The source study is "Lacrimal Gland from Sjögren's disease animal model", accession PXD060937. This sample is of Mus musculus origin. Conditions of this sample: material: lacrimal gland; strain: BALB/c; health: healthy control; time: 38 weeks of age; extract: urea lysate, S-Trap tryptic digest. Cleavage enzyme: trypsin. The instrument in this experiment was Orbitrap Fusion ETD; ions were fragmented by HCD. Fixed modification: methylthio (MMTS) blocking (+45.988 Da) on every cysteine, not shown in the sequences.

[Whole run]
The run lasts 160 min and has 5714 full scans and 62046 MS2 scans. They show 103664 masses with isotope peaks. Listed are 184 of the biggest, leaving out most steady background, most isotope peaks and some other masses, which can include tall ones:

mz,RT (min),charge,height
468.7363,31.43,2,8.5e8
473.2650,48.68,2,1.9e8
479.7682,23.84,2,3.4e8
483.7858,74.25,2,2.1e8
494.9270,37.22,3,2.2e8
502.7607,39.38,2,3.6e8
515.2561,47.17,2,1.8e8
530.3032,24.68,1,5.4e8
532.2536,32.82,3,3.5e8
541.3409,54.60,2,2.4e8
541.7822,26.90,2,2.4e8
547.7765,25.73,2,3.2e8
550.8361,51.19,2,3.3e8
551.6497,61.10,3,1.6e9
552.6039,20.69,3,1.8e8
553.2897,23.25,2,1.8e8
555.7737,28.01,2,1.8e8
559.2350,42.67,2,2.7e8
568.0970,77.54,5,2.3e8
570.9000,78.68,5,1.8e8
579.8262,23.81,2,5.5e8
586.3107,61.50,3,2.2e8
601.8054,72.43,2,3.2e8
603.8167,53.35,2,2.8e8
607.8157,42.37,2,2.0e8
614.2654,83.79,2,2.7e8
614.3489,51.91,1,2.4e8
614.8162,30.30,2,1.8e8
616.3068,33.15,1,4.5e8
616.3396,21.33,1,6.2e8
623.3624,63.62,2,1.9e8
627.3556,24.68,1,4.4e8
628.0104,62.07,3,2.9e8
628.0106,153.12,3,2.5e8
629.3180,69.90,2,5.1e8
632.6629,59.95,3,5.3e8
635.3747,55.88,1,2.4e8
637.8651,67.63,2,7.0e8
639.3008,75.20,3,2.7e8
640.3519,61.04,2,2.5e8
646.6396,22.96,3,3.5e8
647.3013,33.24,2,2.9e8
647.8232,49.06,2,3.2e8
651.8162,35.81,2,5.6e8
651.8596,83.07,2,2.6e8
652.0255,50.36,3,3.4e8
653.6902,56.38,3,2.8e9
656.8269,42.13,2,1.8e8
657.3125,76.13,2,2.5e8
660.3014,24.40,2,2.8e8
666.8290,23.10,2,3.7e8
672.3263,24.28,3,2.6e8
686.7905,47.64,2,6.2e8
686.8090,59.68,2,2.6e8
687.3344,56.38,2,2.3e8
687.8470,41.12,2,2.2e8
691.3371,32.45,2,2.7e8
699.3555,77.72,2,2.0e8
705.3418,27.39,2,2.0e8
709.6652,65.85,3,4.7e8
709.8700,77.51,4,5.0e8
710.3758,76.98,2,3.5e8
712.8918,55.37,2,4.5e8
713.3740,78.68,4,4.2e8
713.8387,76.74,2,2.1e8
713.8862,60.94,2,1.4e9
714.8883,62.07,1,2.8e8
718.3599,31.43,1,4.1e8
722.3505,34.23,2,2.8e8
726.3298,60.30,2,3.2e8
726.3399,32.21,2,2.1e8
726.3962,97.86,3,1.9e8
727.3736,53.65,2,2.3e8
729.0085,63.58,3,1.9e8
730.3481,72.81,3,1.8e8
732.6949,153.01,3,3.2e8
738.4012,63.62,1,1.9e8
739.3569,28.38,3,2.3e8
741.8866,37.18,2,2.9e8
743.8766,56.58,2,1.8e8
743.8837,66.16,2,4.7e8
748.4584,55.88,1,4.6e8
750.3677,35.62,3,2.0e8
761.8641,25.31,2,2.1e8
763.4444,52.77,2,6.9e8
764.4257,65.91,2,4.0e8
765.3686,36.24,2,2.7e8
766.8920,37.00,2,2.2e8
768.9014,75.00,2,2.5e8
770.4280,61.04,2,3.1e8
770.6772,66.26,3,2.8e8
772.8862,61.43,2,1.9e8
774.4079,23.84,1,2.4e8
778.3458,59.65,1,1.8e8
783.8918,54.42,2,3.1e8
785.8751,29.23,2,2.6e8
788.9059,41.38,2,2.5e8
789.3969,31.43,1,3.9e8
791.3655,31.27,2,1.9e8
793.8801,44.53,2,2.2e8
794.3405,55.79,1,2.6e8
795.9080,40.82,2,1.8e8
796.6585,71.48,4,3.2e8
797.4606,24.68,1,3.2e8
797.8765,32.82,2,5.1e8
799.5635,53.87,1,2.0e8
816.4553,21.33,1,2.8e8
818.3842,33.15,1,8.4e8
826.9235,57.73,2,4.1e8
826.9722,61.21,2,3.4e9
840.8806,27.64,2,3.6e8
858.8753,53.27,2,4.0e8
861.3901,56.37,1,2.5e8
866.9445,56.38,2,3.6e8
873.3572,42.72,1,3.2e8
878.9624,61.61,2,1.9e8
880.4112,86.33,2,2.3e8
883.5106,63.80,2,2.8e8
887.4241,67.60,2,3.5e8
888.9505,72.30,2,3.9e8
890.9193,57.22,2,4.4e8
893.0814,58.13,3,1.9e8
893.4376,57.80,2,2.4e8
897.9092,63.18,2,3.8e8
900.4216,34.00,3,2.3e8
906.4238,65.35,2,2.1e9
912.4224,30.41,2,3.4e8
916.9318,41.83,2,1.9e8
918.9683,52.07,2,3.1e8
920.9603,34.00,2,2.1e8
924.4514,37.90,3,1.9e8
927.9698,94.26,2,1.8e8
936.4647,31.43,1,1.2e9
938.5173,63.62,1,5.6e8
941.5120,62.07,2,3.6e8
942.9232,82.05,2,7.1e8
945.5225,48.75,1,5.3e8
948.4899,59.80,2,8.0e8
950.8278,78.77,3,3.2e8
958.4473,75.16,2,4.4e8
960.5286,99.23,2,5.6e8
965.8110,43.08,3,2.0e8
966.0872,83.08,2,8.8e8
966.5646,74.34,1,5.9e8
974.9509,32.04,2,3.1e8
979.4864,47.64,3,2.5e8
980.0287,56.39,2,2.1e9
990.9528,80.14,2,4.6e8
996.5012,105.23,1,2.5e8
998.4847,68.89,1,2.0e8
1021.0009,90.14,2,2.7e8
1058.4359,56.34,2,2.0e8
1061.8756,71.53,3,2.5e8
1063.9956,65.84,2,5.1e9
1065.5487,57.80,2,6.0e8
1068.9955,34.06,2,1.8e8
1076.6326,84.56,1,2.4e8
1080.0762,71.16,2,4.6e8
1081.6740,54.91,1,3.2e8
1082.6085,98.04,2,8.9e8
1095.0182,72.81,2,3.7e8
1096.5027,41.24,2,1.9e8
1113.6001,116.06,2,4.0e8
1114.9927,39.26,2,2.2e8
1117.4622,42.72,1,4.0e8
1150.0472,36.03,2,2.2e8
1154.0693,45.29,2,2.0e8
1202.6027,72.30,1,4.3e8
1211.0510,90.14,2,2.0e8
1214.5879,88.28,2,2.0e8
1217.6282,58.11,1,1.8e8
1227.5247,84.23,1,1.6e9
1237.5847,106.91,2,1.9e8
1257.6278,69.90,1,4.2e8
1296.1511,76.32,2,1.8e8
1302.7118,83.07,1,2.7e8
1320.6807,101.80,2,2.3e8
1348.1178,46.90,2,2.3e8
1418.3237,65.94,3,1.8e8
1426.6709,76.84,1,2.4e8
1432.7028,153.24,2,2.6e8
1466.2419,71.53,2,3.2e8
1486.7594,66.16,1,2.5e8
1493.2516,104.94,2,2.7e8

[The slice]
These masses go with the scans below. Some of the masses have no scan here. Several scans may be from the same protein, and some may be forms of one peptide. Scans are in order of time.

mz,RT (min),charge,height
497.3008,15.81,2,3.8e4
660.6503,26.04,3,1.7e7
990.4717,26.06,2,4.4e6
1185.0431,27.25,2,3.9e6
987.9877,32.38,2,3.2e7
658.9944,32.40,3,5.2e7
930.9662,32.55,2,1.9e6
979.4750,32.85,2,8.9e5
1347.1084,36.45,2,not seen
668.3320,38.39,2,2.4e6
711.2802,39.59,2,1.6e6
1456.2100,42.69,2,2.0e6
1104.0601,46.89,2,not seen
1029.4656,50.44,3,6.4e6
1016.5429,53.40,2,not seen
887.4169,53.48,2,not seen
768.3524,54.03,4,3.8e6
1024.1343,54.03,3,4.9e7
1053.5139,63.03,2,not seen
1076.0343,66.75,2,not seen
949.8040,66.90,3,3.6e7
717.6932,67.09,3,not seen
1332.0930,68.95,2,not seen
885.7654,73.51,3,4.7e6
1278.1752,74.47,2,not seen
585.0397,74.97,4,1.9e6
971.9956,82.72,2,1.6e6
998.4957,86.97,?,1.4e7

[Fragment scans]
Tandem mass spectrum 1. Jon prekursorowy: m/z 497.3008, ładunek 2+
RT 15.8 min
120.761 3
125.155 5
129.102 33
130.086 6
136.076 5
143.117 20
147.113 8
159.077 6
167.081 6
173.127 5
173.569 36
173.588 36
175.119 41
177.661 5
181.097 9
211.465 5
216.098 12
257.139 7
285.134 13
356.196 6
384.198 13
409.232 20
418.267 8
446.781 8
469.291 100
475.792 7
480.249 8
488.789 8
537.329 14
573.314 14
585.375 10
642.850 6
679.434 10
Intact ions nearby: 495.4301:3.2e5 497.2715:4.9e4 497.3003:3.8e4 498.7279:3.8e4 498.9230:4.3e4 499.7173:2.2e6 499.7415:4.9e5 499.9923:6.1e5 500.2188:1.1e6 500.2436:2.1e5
Top candidate: unidentified

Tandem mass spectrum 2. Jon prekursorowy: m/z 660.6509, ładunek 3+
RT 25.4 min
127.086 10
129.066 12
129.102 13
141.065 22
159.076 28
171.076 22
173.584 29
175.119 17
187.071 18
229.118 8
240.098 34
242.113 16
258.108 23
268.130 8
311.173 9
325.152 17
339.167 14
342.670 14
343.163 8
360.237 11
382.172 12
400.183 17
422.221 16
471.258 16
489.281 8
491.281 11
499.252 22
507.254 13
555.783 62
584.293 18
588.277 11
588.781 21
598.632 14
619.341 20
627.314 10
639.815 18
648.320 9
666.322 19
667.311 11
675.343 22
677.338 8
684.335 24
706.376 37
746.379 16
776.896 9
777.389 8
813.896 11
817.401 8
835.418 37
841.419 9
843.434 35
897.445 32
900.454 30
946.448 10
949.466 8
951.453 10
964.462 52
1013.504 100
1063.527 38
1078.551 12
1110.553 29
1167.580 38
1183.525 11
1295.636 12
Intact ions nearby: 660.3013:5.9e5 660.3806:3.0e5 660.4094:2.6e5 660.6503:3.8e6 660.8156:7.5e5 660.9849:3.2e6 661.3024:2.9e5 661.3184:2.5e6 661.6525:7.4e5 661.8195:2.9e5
Top candidate: TEEATKEQVEESGAGSSLK
Confidence in the match: probable
Also possible: none found
Annotated peaks:
y1-18	129.102
y5	491.281
y7	619.341
y8	706.376
y9-18	817.401
y9	835.418
y10-18	946.448
y10	964.462
y11	1063.527

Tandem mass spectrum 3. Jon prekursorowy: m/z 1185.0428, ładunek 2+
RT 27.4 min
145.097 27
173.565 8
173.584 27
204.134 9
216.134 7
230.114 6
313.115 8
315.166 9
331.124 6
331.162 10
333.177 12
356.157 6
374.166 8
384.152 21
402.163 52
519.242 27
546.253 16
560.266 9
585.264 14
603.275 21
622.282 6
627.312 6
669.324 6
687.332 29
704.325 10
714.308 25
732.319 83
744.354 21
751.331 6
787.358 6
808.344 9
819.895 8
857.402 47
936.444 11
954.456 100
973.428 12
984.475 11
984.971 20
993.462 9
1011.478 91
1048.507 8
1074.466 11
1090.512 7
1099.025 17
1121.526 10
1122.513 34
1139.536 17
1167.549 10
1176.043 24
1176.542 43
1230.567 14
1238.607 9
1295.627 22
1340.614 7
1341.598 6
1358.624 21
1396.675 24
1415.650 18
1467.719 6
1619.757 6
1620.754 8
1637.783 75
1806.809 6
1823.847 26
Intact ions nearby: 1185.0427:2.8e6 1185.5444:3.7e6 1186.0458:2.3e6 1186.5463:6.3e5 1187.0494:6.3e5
Top candidate: unidentified

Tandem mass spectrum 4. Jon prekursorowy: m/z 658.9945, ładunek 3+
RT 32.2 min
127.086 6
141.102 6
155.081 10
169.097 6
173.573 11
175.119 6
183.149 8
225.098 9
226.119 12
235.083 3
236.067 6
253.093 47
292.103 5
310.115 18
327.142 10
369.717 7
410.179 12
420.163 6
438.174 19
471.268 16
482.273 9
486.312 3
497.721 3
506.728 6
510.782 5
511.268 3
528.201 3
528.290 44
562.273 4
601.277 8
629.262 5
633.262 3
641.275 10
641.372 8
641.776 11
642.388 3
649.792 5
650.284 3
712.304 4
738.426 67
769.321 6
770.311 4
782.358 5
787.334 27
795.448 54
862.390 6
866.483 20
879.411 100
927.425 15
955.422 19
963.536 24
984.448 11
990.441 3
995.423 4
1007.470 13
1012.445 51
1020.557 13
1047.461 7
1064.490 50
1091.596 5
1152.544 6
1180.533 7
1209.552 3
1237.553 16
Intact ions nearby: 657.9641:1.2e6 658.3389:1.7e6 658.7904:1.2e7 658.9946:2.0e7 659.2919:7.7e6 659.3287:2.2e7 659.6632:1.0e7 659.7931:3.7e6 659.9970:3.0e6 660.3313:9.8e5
Top candidate: NGDRGETGPAGPAGPIGPAGAR
Confidence in the match: secure
Also possible: none found
Annotated peaks:
int. GP-28	127.086
int. PA-28	141.102
int. GP	155.081
int. PA	169.097
y1	175.119
int. GPA	226.119
y8(2+)	369.717
y5	471.268
y11(2+)	482.273
b11-18(2+)	497.721
b11(2+)	506.728
y12(2+)	510.782
y6-17	511.268
y6	528.290
b6	629.262
y7	641.372
b7-18	712.304
y8	738.426
b8-18	769.321
b8-17	770.311
b8	787.334
y9	795.448
y10	866.483
a10	927.425
b10	955.422
y11	963.536
a11	984.448
b11-17	995.423
b11	1012.445
y12	1020.557
y13	1091.596
a13	1152.544
b13	1180.533
b14	1237.553
Probable second peptide in the scan: DHGQPGYNSWR, charge 2, m/z 658.79; its peaks: b2 253.093, b3 310.115, b4 438.174, y4 562.273, y6 782.358, y7 879.411, y8 1007.470, y9 1064.490

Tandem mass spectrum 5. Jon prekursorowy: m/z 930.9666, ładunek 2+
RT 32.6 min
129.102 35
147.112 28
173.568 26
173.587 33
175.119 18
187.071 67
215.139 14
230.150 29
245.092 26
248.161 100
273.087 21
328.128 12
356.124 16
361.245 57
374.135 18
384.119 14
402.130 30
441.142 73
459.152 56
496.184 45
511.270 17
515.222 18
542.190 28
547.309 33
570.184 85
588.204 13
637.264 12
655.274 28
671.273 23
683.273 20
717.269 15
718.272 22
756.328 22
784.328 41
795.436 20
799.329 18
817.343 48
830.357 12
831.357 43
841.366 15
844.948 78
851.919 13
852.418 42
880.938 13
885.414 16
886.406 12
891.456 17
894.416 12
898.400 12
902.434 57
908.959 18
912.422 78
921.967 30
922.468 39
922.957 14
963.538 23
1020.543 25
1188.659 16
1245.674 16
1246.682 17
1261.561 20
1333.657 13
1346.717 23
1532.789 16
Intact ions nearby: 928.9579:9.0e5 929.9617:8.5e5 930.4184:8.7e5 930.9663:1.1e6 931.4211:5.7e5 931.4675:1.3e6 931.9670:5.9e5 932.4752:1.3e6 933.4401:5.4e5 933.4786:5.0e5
Relative to scan 4, the neutral mass is about 114.04 Da lighter. Recurring here: that scan's y1, y9, y11 and y12. Moved by the same mass: scan 4's b6 to 515.222 (b5 here), b10 to 841.366 (b9 here), b11 to 898.400 (b10 here).
Top candidate: GDRGETGPAGPAGPIGPAGAR
Confidence in the match: secure
Also possible: none found
Annotated peaks:
y1	175.119
y6-17	511.270
b5	515.222
b7-18	655.274
y9	795.436
b9	841.366
y19(2+)	844.948
b10	898.400
parent-18(2+)	921.967
parent-17(2+)	922.468
y11	963.538
y12	1020.543
y14	1188.659
y15	1245.674
y15 M+1	1246.682
b15	1333.657
y16	1346.717
y18	1532.789

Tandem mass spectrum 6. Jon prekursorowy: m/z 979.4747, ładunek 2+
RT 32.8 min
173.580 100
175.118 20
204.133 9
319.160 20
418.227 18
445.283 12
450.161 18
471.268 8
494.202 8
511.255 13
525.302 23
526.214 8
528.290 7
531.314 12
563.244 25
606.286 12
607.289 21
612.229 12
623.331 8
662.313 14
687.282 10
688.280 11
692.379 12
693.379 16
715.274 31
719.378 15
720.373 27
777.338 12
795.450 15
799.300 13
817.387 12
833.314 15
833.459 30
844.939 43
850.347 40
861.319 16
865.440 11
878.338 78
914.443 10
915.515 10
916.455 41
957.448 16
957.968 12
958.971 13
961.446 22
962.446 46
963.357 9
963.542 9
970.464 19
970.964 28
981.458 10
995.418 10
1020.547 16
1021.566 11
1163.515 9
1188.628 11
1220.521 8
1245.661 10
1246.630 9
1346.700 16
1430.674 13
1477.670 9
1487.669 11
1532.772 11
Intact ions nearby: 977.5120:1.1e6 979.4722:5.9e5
Relative to scan 4, this peptide measures about 17.03 Da lighter. The peaks in common include that scan's y1, y5, y6, y9, y11 and y12. Shifted by that mass: scan 4's b6 to 612.229, b11 to 995.418, b13 to 1163.515, b14 to 1220.521.
Top candidate: N(-17.03)GDRGETGPAGPAGPIGPAGAR
Confidence in the match: favoured
Also possible: none found
Annotated peaks:
y1	175.118
y5	471.268
y6-17	511.255
y6	528.290
b6	612.229
y15(2+)	623.331
y9	795.450
y19(2+)	844.939
b9-17	850.347
y11	963.542
parent-18(2+)	970.464
parent-17(2+)	970.964
b11	995.418
y12	1020.547
b13	1163.515
y14	1188.628
b14	1220.521
y15	1245.661
y16	1346.700
b16	1430.674
b17	1487.669
y18	1532.772

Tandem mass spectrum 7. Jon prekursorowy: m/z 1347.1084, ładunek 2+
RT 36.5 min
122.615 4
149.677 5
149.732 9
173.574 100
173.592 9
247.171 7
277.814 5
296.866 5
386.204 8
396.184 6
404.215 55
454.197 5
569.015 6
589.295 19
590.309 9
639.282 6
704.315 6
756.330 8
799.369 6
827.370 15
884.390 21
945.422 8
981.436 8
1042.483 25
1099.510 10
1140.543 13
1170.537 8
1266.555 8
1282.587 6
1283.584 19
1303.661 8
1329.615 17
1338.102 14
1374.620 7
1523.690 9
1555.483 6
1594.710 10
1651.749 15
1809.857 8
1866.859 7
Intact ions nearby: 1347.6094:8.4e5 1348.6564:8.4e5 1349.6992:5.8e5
Top candidate: GAP(+15.99)GDRGEAGPP(+15.99)GPAGFAGP(+15.99)P(+15.99)GADGQP(+15.99)GAK
Confidence in the match: outside chance
Also possible: none found
Annotated peaks:
b8	756.330
y9-17	799.369
b9	827.370
b10	884.390
b11	981.436
y11	1042.483
y12	1099.510
y25(2+)	1140.543
y13	1170.537
parent-18(2+)	1338.102
y15	1374.620
b17	1523.690
b18	1594.710
b19	1651.749
y20	1809.857
y21	1866.859

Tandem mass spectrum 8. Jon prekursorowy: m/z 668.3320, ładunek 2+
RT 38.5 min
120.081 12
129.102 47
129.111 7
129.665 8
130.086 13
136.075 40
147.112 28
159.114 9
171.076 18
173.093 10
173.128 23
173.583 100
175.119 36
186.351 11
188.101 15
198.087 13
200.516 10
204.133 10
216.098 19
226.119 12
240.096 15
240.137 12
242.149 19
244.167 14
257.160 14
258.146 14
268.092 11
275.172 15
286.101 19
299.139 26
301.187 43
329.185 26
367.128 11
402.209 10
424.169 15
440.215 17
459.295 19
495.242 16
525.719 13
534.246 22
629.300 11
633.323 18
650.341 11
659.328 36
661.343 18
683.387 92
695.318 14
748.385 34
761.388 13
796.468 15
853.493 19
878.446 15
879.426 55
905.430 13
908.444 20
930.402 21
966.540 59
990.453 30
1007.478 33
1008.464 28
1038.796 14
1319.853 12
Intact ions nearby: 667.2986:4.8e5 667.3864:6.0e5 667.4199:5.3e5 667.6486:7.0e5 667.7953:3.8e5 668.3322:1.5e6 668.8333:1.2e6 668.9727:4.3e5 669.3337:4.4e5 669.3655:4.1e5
Top candidate: QSLQMSSDALQK
Confidence in the match: secure
Also possible: none found
Annotated peaks:
y1-18	129.102
y1-17	130.086
y1	147.112
a2	188.101
b2-18	198.087
b2	216.098
y2-18	257.160
y2-17	258.146
y2	275.172
a3	301.187
b3	329.185
y8(2+)	440.215
y4	459.295
y9-18(2+)	495.242
parent-18(2+)	659.328
y6	661.343
y7	748.385
y8	879.426
b9-18	930.402
y9-17	990.453
y9	1007.478

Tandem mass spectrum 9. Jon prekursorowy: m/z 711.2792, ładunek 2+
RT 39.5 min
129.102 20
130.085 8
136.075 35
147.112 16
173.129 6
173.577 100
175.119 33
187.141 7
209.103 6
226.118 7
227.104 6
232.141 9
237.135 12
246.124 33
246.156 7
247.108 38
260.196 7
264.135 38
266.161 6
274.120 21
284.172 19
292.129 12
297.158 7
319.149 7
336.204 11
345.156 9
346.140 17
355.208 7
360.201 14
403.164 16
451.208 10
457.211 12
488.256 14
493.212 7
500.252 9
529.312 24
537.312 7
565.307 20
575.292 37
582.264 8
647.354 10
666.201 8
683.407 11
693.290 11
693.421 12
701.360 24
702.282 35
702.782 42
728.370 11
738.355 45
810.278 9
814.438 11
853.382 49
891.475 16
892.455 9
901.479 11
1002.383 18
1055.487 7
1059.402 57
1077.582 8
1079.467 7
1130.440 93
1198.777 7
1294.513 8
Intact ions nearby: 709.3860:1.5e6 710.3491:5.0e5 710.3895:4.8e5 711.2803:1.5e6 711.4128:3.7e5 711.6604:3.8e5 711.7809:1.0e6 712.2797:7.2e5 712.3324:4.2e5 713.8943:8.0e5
Top candidate: QYAGCDYSQQGR
Confidence in the match: secure
Also possible: none found
Annotated peaks:
immonium Y	136.075
y1	175.119
y2	232.141
a2	264.135
b2-18	274.120
b2	292.129
b3-18	345.156
b3-17	346.140
y3	360.201
b4-17	403.164
y4	488.256
y5	575.292
b6-18	666.201
parent-18(2+)	702.282
parent-18(2+) M+1	702.782
y6	738.355
y7	853.382
y8	1002.383
y9	1059.402
y10	1130.440

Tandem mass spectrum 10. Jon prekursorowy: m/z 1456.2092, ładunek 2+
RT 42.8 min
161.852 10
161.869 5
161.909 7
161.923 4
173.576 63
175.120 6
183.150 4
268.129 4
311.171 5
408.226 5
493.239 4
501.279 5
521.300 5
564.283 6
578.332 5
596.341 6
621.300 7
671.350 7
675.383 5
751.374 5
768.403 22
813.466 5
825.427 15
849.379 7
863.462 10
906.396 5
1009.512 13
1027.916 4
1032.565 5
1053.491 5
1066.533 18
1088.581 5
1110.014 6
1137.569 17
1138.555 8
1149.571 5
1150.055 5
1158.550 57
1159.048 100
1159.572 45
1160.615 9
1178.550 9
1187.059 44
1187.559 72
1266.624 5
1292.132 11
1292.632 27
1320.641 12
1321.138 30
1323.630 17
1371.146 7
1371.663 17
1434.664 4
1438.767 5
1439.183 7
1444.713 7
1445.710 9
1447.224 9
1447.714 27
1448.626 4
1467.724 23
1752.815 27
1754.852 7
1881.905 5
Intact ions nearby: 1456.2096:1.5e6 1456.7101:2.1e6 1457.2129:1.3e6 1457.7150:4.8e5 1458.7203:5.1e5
Top candidate: unknown

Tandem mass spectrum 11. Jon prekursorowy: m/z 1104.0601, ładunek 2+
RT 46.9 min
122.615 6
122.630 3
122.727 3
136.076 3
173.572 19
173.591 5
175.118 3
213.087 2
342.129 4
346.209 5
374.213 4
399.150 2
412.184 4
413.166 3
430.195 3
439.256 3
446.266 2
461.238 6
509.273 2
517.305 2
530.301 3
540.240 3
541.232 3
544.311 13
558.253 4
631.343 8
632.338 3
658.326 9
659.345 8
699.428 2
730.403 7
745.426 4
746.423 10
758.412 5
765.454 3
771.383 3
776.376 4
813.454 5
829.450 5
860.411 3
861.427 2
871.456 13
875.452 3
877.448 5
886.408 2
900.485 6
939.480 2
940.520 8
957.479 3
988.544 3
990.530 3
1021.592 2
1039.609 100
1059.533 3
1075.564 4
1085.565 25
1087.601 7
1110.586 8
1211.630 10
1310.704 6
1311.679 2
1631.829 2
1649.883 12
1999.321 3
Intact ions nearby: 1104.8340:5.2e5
Top candidate: QTEAQPLEVTAPAPTEPQATK
Confidence in the match: probable
Also possible: none found
Annotated peaks:
b2-17	213.087
b3-17	342.129
b4-18	412.184
b4-17	413.166
b4	430.195
int. PLEV	439.256
b5-18	540.240
b5-17	541.232
y5	544.311
b5	558.253
y8	871.456
y11	1110.586
y12	1211.630
y13	1310.704
y16	1649.883

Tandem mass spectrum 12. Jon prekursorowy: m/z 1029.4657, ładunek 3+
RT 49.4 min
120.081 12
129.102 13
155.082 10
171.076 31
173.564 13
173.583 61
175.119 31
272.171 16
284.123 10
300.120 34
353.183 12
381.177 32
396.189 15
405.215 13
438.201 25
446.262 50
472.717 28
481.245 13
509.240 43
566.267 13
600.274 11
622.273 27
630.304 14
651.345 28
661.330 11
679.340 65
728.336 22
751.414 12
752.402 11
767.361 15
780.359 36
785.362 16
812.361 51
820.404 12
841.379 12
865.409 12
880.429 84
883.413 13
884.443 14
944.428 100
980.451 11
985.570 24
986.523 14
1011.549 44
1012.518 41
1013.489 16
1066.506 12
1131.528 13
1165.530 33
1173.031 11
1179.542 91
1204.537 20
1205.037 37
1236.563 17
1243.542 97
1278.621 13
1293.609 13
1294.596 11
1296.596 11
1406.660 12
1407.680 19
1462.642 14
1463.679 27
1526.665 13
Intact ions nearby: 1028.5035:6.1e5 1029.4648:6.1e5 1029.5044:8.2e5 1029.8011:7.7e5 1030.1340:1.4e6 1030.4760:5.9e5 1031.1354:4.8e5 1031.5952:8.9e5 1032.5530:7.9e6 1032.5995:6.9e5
Top candidate: GLP(+15.99)GPP(+15.99)GAP(+15.99)GPQGFQGPPGEP(+15.99)GEP(+15.99)GGSGP(+15.99)MGPR
Confidence in the match: outside chance
Also possible: none found
Annotated peaks:
immonium F	120.081
y1	175.119
y2	272.171
int. PGE	284.123
int. GEP(+15.99)	300.120
int. P(+15.99)GPP(+15.99)	381.177
int. P(+15.99)GPQ	396.189
int. P(+15.99)GPP(+15.99)G	438.201
y10(2+)	472.717
int. P(+15.99)GPP(+15.99)GA	509.240
y13(2+)	622.273
y6	630.304
a8	651.345
b8-18	661.330
b8	679.340
y17(2+)	812.361
y10	944.428
b13	1131.528
y25(2+)	1204.537
y25(2+) M+1	1205.037
y13	1243.542
b14	1278.621
b15	1406.660
b16	1463.679
y16	1526.665

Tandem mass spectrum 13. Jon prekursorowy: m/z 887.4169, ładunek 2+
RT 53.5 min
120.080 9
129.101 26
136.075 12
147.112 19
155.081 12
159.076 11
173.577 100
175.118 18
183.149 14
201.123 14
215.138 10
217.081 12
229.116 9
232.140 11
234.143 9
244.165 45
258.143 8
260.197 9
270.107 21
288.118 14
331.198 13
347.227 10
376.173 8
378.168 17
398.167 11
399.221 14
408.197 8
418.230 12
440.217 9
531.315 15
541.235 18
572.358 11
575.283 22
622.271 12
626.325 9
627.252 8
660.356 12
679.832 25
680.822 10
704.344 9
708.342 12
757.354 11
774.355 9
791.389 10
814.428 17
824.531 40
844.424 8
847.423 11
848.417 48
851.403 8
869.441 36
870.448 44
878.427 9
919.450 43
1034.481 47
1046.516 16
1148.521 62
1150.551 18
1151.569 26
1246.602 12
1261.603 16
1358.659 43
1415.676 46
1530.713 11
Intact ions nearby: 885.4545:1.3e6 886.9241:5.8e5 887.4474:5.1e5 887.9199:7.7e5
Top candidate: ASEAGPLNDAGMELSSPK
Confidence in the match: secure
Also possible: none found
Annotated peaks:
y1-18	129.101
y1	147.112
int. GP	155.081
b2	159.076
int. LS	201.123
int. SE	217.081
y2	244.165
b3-18	270.107
b3	288.118
y3	331.198
b5-18	398.167
y4	418.230
y5	531.315
y6	660.356
y13(2+)	679.832
y14(2+)	708.342
y7	791.389
y8	848.417
y9	919.450
y10	1034.481
y11	1148.521
y12	1261.603
y13	1358.659
y14	1415.676

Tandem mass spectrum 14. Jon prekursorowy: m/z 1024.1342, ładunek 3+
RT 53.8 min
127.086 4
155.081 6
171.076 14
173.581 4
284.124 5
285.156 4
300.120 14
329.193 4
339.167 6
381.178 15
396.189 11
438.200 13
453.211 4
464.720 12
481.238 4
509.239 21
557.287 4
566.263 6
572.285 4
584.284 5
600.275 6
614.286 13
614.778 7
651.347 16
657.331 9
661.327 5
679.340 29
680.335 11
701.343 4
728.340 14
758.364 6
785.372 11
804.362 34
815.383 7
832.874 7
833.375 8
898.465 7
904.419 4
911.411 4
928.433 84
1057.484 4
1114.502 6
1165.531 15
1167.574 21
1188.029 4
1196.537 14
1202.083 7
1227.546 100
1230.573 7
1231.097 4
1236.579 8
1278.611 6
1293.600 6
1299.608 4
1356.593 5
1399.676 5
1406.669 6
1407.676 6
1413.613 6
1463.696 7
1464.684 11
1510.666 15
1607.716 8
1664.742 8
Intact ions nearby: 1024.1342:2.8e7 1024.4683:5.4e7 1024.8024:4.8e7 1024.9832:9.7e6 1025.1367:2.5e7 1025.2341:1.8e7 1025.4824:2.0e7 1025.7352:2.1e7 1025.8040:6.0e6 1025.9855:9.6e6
Top candidate: GLP(+15.99)GPP(+15.99)GAP(+15.99)GPQGFQGPPGEP(+15.99)GEP(+15.99)GGSGPMGPR
Confidence in the match: favoured
Also possible: none found
Annotated peaks:
int. GP-28	127.086
int. GP	155.081
int. P(+15.99)G	171.076
int. PGE	284.124
int. GEP(+15.99)	300.120
y3	329.193
int. PP(+15.99)GA	339.167
int. P(+15.99)GPP(+15.99)	381.178
int. P(+15.99)GPQ	396.189
int. P(+15.99)GPP(+15.99)G	438.200
int. P(+15.99)GPQG	453.211
y10(2+)	464.720
int. P(+15.99)GPP(+15.99)GA	509.239
y5	557.287
int. P(+15.99)GPQGF	600.275
a8	651.347
b8-18	661.327
b8	679.340
y7	701.343
y8	758.364
y17(2+)	804.362
y9	815.383
y18(2+)	832.874
y18(2+) M+1	833.375
y10-17	911.411
y10	928.433
y11	1057.484
y12	1114.502
y25-17(2+)	1188.029
y25(2+)	1196.537
y13	1227.546
b14	1278.611
y14	1356.593
b15	1406.669
b15 M+1	1407.676
y15	1413.613
b16	1463.696
y16	1510.666
y17	1607.716
y18	1664.742

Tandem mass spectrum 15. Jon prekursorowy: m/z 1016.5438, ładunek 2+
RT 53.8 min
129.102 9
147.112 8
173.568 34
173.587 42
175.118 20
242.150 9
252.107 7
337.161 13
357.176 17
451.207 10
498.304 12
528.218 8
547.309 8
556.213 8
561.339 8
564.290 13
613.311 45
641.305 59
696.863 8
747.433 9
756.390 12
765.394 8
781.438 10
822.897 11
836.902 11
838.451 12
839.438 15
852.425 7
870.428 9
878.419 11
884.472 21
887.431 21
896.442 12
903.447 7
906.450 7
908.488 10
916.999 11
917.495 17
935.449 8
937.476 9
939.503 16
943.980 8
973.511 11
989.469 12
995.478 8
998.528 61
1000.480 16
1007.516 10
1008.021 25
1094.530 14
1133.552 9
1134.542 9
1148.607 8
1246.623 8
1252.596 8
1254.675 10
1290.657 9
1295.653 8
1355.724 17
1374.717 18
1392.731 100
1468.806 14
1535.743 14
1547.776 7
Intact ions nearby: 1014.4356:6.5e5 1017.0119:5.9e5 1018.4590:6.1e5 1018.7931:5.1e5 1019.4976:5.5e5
Top candidate: AQHNLLTEQIHSLSIEAK
Confidence in the match: secure
Also possible: none found
Annotated peaks:
y1-18	129.102
y1	147.112
b3	337.161
b4	451.207
y5	547.309
b5	564.290
y7	747.433
y16-17(2+)	908.488
y16(2+)	916.999
y16(2+) M+1	917.495
parent-17(2+)	1008.021
b10	1148.607
y11	1254.675
y12	1355.724
y13	1468.806

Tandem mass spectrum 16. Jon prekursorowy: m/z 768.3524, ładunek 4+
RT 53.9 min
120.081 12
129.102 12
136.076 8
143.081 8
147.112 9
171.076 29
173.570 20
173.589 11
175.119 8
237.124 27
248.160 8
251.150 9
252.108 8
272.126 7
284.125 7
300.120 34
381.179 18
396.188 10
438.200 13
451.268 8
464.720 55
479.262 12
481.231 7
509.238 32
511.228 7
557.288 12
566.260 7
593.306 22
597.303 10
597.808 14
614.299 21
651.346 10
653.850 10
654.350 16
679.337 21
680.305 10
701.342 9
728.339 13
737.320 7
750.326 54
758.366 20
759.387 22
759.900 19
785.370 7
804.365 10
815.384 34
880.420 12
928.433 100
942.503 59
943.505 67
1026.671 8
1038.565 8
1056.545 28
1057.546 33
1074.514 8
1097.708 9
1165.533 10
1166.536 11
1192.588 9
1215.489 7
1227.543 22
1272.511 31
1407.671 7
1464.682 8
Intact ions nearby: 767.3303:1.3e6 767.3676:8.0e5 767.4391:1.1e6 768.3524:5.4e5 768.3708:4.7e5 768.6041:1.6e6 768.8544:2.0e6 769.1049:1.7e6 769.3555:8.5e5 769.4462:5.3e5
Top candidate: GLP(+15.99)GPP(+15.99)GAP(+15.99)GPQGFQGPPGEP(+15.99)GEP(+15.99)GGSGPMGPR
Confidence in the match: outside chance
Also possible: none found
Annotated peaks:
immonium F	120.081
y1	175.119
int. PGE	284.125
int. GEP(+15.99)	300.120
int. P(+15.99)GPP(+15.99)	381.179
int. P(+15.99)GPQ	396.188
int. P(+15.99)GPP(+15.99)G	438.200
y10(2+)	464.720
int. P(+15.99)GPP(+15.99)GA	509.238
y5	557.288
y6	614.299
a8	651.346
b8	679.337
y7	701.342
y8	758.366
y17(2+)	804.365
y9	815.384
y10	928.433
b12	1074.514
y13	1227.543

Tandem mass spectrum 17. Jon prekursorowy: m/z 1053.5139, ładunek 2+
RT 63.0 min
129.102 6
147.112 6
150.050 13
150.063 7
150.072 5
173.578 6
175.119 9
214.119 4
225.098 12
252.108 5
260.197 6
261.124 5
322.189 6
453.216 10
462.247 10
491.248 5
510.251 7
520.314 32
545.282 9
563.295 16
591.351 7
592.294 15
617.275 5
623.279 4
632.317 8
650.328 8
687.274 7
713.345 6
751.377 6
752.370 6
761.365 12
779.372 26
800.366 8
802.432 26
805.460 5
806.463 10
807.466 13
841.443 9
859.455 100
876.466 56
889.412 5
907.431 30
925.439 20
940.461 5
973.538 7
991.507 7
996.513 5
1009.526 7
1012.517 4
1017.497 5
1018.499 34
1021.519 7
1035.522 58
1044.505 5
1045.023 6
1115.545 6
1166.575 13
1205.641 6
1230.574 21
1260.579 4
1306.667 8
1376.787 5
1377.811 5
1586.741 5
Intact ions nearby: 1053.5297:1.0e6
Top candidate: HSVESM(+15.99)ITTLDPGMAPYIK
Confidence in the match: secure
Also possible: none found
Annotated peaks:
y1-18	129.102
y1	147.112
b2	225.098
y2	260.197
b4	453.216
y4	520.314
y5	591.351
int. PGMAPY	617.275
b6-64	623.279
b6	687.274
b7	800.366
y8-17	859.455
y8	876.466
y9	991.507
parent-64(2+)	1021.519
parent-18(2+)	1044.505
parent-17(2+)	1045.023
b10	1115.545
b11-64	1166.575
y11	1205.641
b11	1230.574
y12	1306.667
b15	1586.741

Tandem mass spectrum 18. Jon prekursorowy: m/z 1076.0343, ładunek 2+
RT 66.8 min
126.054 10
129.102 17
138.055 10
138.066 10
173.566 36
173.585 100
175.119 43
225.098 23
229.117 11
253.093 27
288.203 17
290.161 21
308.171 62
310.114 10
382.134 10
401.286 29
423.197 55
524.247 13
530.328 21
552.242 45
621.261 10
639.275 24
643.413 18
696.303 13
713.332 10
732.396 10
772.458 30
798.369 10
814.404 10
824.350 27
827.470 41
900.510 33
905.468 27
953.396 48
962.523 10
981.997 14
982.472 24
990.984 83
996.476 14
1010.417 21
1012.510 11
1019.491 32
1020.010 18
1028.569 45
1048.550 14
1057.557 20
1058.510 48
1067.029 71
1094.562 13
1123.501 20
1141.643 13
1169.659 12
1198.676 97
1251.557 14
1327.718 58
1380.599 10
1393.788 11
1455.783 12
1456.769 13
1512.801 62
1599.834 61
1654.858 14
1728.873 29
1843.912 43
Top candidate: LGHDESGQEGLQQELELLR
Confidence in the match: secure
Also possible: none found
Annotated peaks:
y1	175.119
int. HD-28	225.098
int. HD	253.093
y2	288.203
b3-18	290.161
b3	308.171
int. GHD	310.114
int. HDE	382.134
y3	401.286
b4	423.197
a5	524.247
y4	530.328
b5	552.242
b6-18	621.261
b6	639.275
y5	643.413
b7	696.303
y6	772.458
b8	824.350
y7	900.510
b9	953.396
y17-17(2+)	982.472
y17(2+)	990.984
b10	1010.417
y18(2+)	1019.491
y8	1028.569
parent-18(2+)	1067.029
b11	1123.501
y9	1141.643
y10	1198.676
b12	1251.557
y11	1327.718
y12	1455.783
y13	1512.801
y14	1599.834
y15	1728.873
y16	1843.912

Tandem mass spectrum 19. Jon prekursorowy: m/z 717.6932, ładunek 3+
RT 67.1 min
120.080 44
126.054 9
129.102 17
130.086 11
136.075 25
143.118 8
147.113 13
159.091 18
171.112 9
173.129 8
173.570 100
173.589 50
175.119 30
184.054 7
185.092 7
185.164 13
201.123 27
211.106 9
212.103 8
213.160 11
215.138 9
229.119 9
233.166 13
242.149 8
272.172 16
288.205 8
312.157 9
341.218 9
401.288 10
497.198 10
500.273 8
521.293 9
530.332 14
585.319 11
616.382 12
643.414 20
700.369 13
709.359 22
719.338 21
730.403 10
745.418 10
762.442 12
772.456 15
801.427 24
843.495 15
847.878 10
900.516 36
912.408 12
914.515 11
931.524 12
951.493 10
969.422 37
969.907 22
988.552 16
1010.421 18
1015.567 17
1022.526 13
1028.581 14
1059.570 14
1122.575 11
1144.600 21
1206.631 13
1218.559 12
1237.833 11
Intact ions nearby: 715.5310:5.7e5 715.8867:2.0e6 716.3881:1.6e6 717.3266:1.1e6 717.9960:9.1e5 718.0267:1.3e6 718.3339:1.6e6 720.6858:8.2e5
Same neutral mass as scan 18, in a different charge state and at about the same time. Shared peaks include that scan's y1, y2, y3, y4, y5, y6, y7 and y8.
Top candidate: LGHDESGQEGLQQELELLR
Confidence in the match: secure
Also possible: none found
Annotated peaks:
a2	143.118
b2	171.112
y1	175.119
b4(2+)	212.103
y2	288.205
y3	401.288
b10-17(2+)	497.198
y4	530.332
y5	643.414
y6	772.456
y7	900.516
b10	1010.421
y8	1028.581

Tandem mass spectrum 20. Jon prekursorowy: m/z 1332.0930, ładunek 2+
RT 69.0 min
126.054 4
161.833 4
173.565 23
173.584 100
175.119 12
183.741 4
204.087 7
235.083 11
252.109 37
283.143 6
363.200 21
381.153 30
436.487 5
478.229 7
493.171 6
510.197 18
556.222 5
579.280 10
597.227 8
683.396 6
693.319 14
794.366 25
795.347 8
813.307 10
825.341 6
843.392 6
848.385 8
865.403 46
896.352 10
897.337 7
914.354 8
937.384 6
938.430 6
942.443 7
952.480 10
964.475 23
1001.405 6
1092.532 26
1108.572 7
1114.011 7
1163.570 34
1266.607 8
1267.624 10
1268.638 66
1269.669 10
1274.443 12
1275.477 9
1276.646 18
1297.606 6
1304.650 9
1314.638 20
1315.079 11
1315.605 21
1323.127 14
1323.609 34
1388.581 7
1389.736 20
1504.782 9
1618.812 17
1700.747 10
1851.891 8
Top candidate: NHEESSETMNDLLAQVATNTDTSR
Confidence in the match: secure
Also possible: none found
Annotated peaks:
y1	175.119
b2-17	235.083
b2	252.109
y3	363.200
b3	381.153
y4	478.229
b4-17	493.171
b4	510.197
y5	579.280
b5	597.227
y6	693.319
y7	794.366
b7	813.307
y8-17	848.385
y8	865.403
b8-18	896.352
b8-17	897.337
b8	914.354
y9	964.475
y10	1092.532
y11	1163.570
y12	1276.646
y13	1389.736
y14	1504.782
y15	1618.812

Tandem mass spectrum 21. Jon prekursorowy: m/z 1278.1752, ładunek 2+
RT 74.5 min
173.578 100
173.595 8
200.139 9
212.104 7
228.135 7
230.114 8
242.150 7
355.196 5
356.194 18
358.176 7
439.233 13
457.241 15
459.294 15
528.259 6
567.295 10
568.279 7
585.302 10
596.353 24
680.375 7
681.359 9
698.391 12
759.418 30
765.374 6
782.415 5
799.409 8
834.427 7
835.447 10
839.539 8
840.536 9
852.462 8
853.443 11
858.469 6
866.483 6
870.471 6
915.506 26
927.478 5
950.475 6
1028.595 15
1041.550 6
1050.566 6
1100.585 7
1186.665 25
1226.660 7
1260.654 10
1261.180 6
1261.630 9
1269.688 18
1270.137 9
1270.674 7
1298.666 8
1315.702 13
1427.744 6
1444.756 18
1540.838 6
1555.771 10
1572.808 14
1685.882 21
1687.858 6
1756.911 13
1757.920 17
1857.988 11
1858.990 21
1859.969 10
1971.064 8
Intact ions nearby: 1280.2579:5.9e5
Top candidate: NLQTQLTALQEEGTLGVYHAQLK
Confidence in the match: secure
Also possible: none found
Annotated peaks:
a2	200.139
int. QT-18	212.104
b2	228.135
int. QT	230.114
int. LQ	242.150
b3	356.194
int. QTQ	358.176
b4-18	439.233
b4	457.241
y4	459.294
b5-18	567.295
b5-17	568.279
b5	585.302
y5	596.353
b6-18	680.375
b6-17	681.359
b6	698.391
y6	759.418
b7-17	782.415
b8-18	852.462
b8-17	853.443
b8	870.471
y8	915.506
y9	1028.595
y19-17(2+)	1041.550
y20(2+)	1100.585
y11	1186.665
parent-17(2+)	1269.688
y12-17	1298.666
y12	1315.702
y13-17	1427.744
y13	1444.756
y14-17	1555.771
y14	1572.808
y15	1685.882
y16	1756.911
y16 M+1	1757.920
y17	1857.988
y17 M+1	1858.990
y18	1971.064

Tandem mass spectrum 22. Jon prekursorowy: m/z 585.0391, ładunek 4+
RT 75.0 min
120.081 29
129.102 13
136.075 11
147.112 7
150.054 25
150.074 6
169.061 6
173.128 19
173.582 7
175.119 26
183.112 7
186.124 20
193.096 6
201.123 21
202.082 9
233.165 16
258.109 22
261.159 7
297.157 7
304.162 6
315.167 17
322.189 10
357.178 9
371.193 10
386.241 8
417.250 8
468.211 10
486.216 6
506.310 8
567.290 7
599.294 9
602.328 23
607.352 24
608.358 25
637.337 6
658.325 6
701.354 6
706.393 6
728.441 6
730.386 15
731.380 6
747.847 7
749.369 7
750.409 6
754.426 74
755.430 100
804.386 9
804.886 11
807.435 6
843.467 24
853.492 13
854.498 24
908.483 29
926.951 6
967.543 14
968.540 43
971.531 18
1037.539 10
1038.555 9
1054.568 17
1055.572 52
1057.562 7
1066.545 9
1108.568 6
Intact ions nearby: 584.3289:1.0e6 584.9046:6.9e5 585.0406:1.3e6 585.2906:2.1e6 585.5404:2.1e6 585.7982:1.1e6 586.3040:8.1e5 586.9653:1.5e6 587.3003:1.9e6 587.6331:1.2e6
Top candidate: LSFHNLQEEMHQLQGQLER
Confidence in the match: secure
Also possible: none found
Annotated peaks:
immonium F	120.081
a2	173.128
y1	175.119
b2-18	183.112
b2	201.123
y2	304.162
y6-17(2+)	357.178
int. LQE	371.193
y3	417.250
b5	599.294
y5	602.328
y6	730.386
b12(2+)	747.847
y12(2+)	749.369
b13(2+)	804.386
y13-17(2+)	804.886
y7	843.467
y15(2+)	926.951
y8	971.531
y9	1108.568
Probable second peptide in the scan: ISNVFTFALR, charge 2, m/z 584.33; its peaks: b3 315.167, y4 506.310, y6 754.426, y7 853.492, y8 967.543, y9 1054.568

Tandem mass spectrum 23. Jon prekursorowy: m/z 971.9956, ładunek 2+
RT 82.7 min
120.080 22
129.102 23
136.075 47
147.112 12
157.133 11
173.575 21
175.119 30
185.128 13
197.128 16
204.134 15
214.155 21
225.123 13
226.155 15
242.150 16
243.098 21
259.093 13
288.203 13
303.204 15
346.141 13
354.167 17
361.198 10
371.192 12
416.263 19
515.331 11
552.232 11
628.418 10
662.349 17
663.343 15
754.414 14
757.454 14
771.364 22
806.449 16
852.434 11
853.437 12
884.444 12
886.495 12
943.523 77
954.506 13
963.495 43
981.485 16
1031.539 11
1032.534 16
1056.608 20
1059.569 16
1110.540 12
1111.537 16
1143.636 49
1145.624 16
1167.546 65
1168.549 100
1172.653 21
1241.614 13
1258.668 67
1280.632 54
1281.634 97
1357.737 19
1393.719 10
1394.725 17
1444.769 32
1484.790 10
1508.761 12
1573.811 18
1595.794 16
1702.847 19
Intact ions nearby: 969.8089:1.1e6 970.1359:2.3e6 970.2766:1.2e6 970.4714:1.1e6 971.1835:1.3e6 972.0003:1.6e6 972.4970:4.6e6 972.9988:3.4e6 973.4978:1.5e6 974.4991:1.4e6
Top candidate: ALYSNILGEENTYLWR picked at isotope +1
Confidence in the match: probable
Also possible: none found
Annotated peaks:
immonium Y	136.075
a2	157.133
y1	175.119
b2	185.128
y2	361.198
b6	662.349
y6	852.434
y6 M+1	853.437
y7	981.485
y8	1110.540
y8 M+1	1111.537
y9	1167.546
y9 M+1	1168.549
y10	1280.632
y10 M+1	1281.634
y11	1393.719
y11 M+1	1394.725

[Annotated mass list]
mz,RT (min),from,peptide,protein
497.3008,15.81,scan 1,no label,-
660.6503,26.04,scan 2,TEEATKEQVEESGAGSSLK,Golgb1
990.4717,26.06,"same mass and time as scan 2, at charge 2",TEEATKEQVEESGAGSSLK,Golgb1
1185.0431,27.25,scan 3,no label,-
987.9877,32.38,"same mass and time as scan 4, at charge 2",NGDRGETGPAGPAGPIGPAGAR,Col1a1
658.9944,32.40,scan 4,NGDRGETGPAGPAGPIGPAGAR,Col1a1
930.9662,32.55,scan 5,GDRGETGPAGPAGPIGPAGAR,Col1a1
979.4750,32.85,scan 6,N(-17.03)GDRGETGPAGPAGPIGPAGAR (uncertain),"Col1a1, if the peptide is right"
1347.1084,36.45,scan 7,GAP(+15.99)GDRGEAGPP(+15.99)GPAGFAGP(+15.99)P(+15.99)GADGQP(+15.99)GAK (only a guess),"Col1a1, if the peptide is right"
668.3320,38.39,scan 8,QSLQMSSDALQK,Golgb1
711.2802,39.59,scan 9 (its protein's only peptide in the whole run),QYAGCDYSQQGR,Yipf5 (rests on one peptide)
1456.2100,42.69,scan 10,no label,-
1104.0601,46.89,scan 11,QTEAQPLEVTAPAPTEPQATK,Ap1g2
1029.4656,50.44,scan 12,GLP(+15.99)GPP(+15.99)GAP(+15.99)GPQGFQGPPGEP(+15.99)GEP(+15.99)GGSGP(+15.99)MGPR (only a guess),"Col1a1, if the peptide is right"
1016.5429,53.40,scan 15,AQHNLLTEQIHSLSIEAK,Golgb1
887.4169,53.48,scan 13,ASEAGPLNDAGMELSSPK,Golgb1
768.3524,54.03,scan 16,GLP(+15.99)GPP(+15.99)GAP(+15.99)GPQGFQGPPGEP(+15.99)GEP(+15.99)GGSGPMGPR (only a guess),"Col1a1, if the peptide is right"
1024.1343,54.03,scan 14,GLP(+15.99)GPP(+15.99)GAP(+15.99)GPQGFQGPPGEP(+15.99)GEP(+15.99)GGSGPMGPR (uncertain),"Col1a1, if the peptide is right"
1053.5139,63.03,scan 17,HSVESM(+15.99)ITTLDPGMAPYIK,Prrc1
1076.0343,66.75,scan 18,LGHDESGQEGLQQELELLR,Golgb1
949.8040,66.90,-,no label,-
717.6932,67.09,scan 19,LGHDESGQEGLQQELELLR,Golgb1
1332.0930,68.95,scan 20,NHEESSETMNDLLAQVATNTDTSR,Ap1g2
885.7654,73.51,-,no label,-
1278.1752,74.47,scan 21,NLQTQLTALQEEGTLGVYHAQLK,Golgb1
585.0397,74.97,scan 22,LSFHNLQEEMHQLQGQLER,Golgb1
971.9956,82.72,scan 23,ALYSNILGEENTYLWR picked at isotope +1,Slc25a3
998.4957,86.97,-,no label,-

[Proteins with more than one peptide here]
- Scans 2, 8, 13, 15, 18, 19, 21 and 22: 7 peptides of Golgin B1 (Golgb1, E9QAH1). These scans cover residues 300-318, 608-625, 749-766, 901-938, 2531-2542 and 2553-2575 of its 3197 residues.
- Scans 4 and 5: 2 peptides of Collagen alpha-1(I) chain (Col1a1, P11087). These scans cover residues 1052-1073 of its 1453 residues. Scans 6, 7, 12, 14 and 16 may belong here too.
- Scans 11 and 20: 2 peptides of AP-1 complex subunit gamma-like 2 (Ap1g2, O88512). These scans cover residues 260-283 and 603-623 of its 791 residues.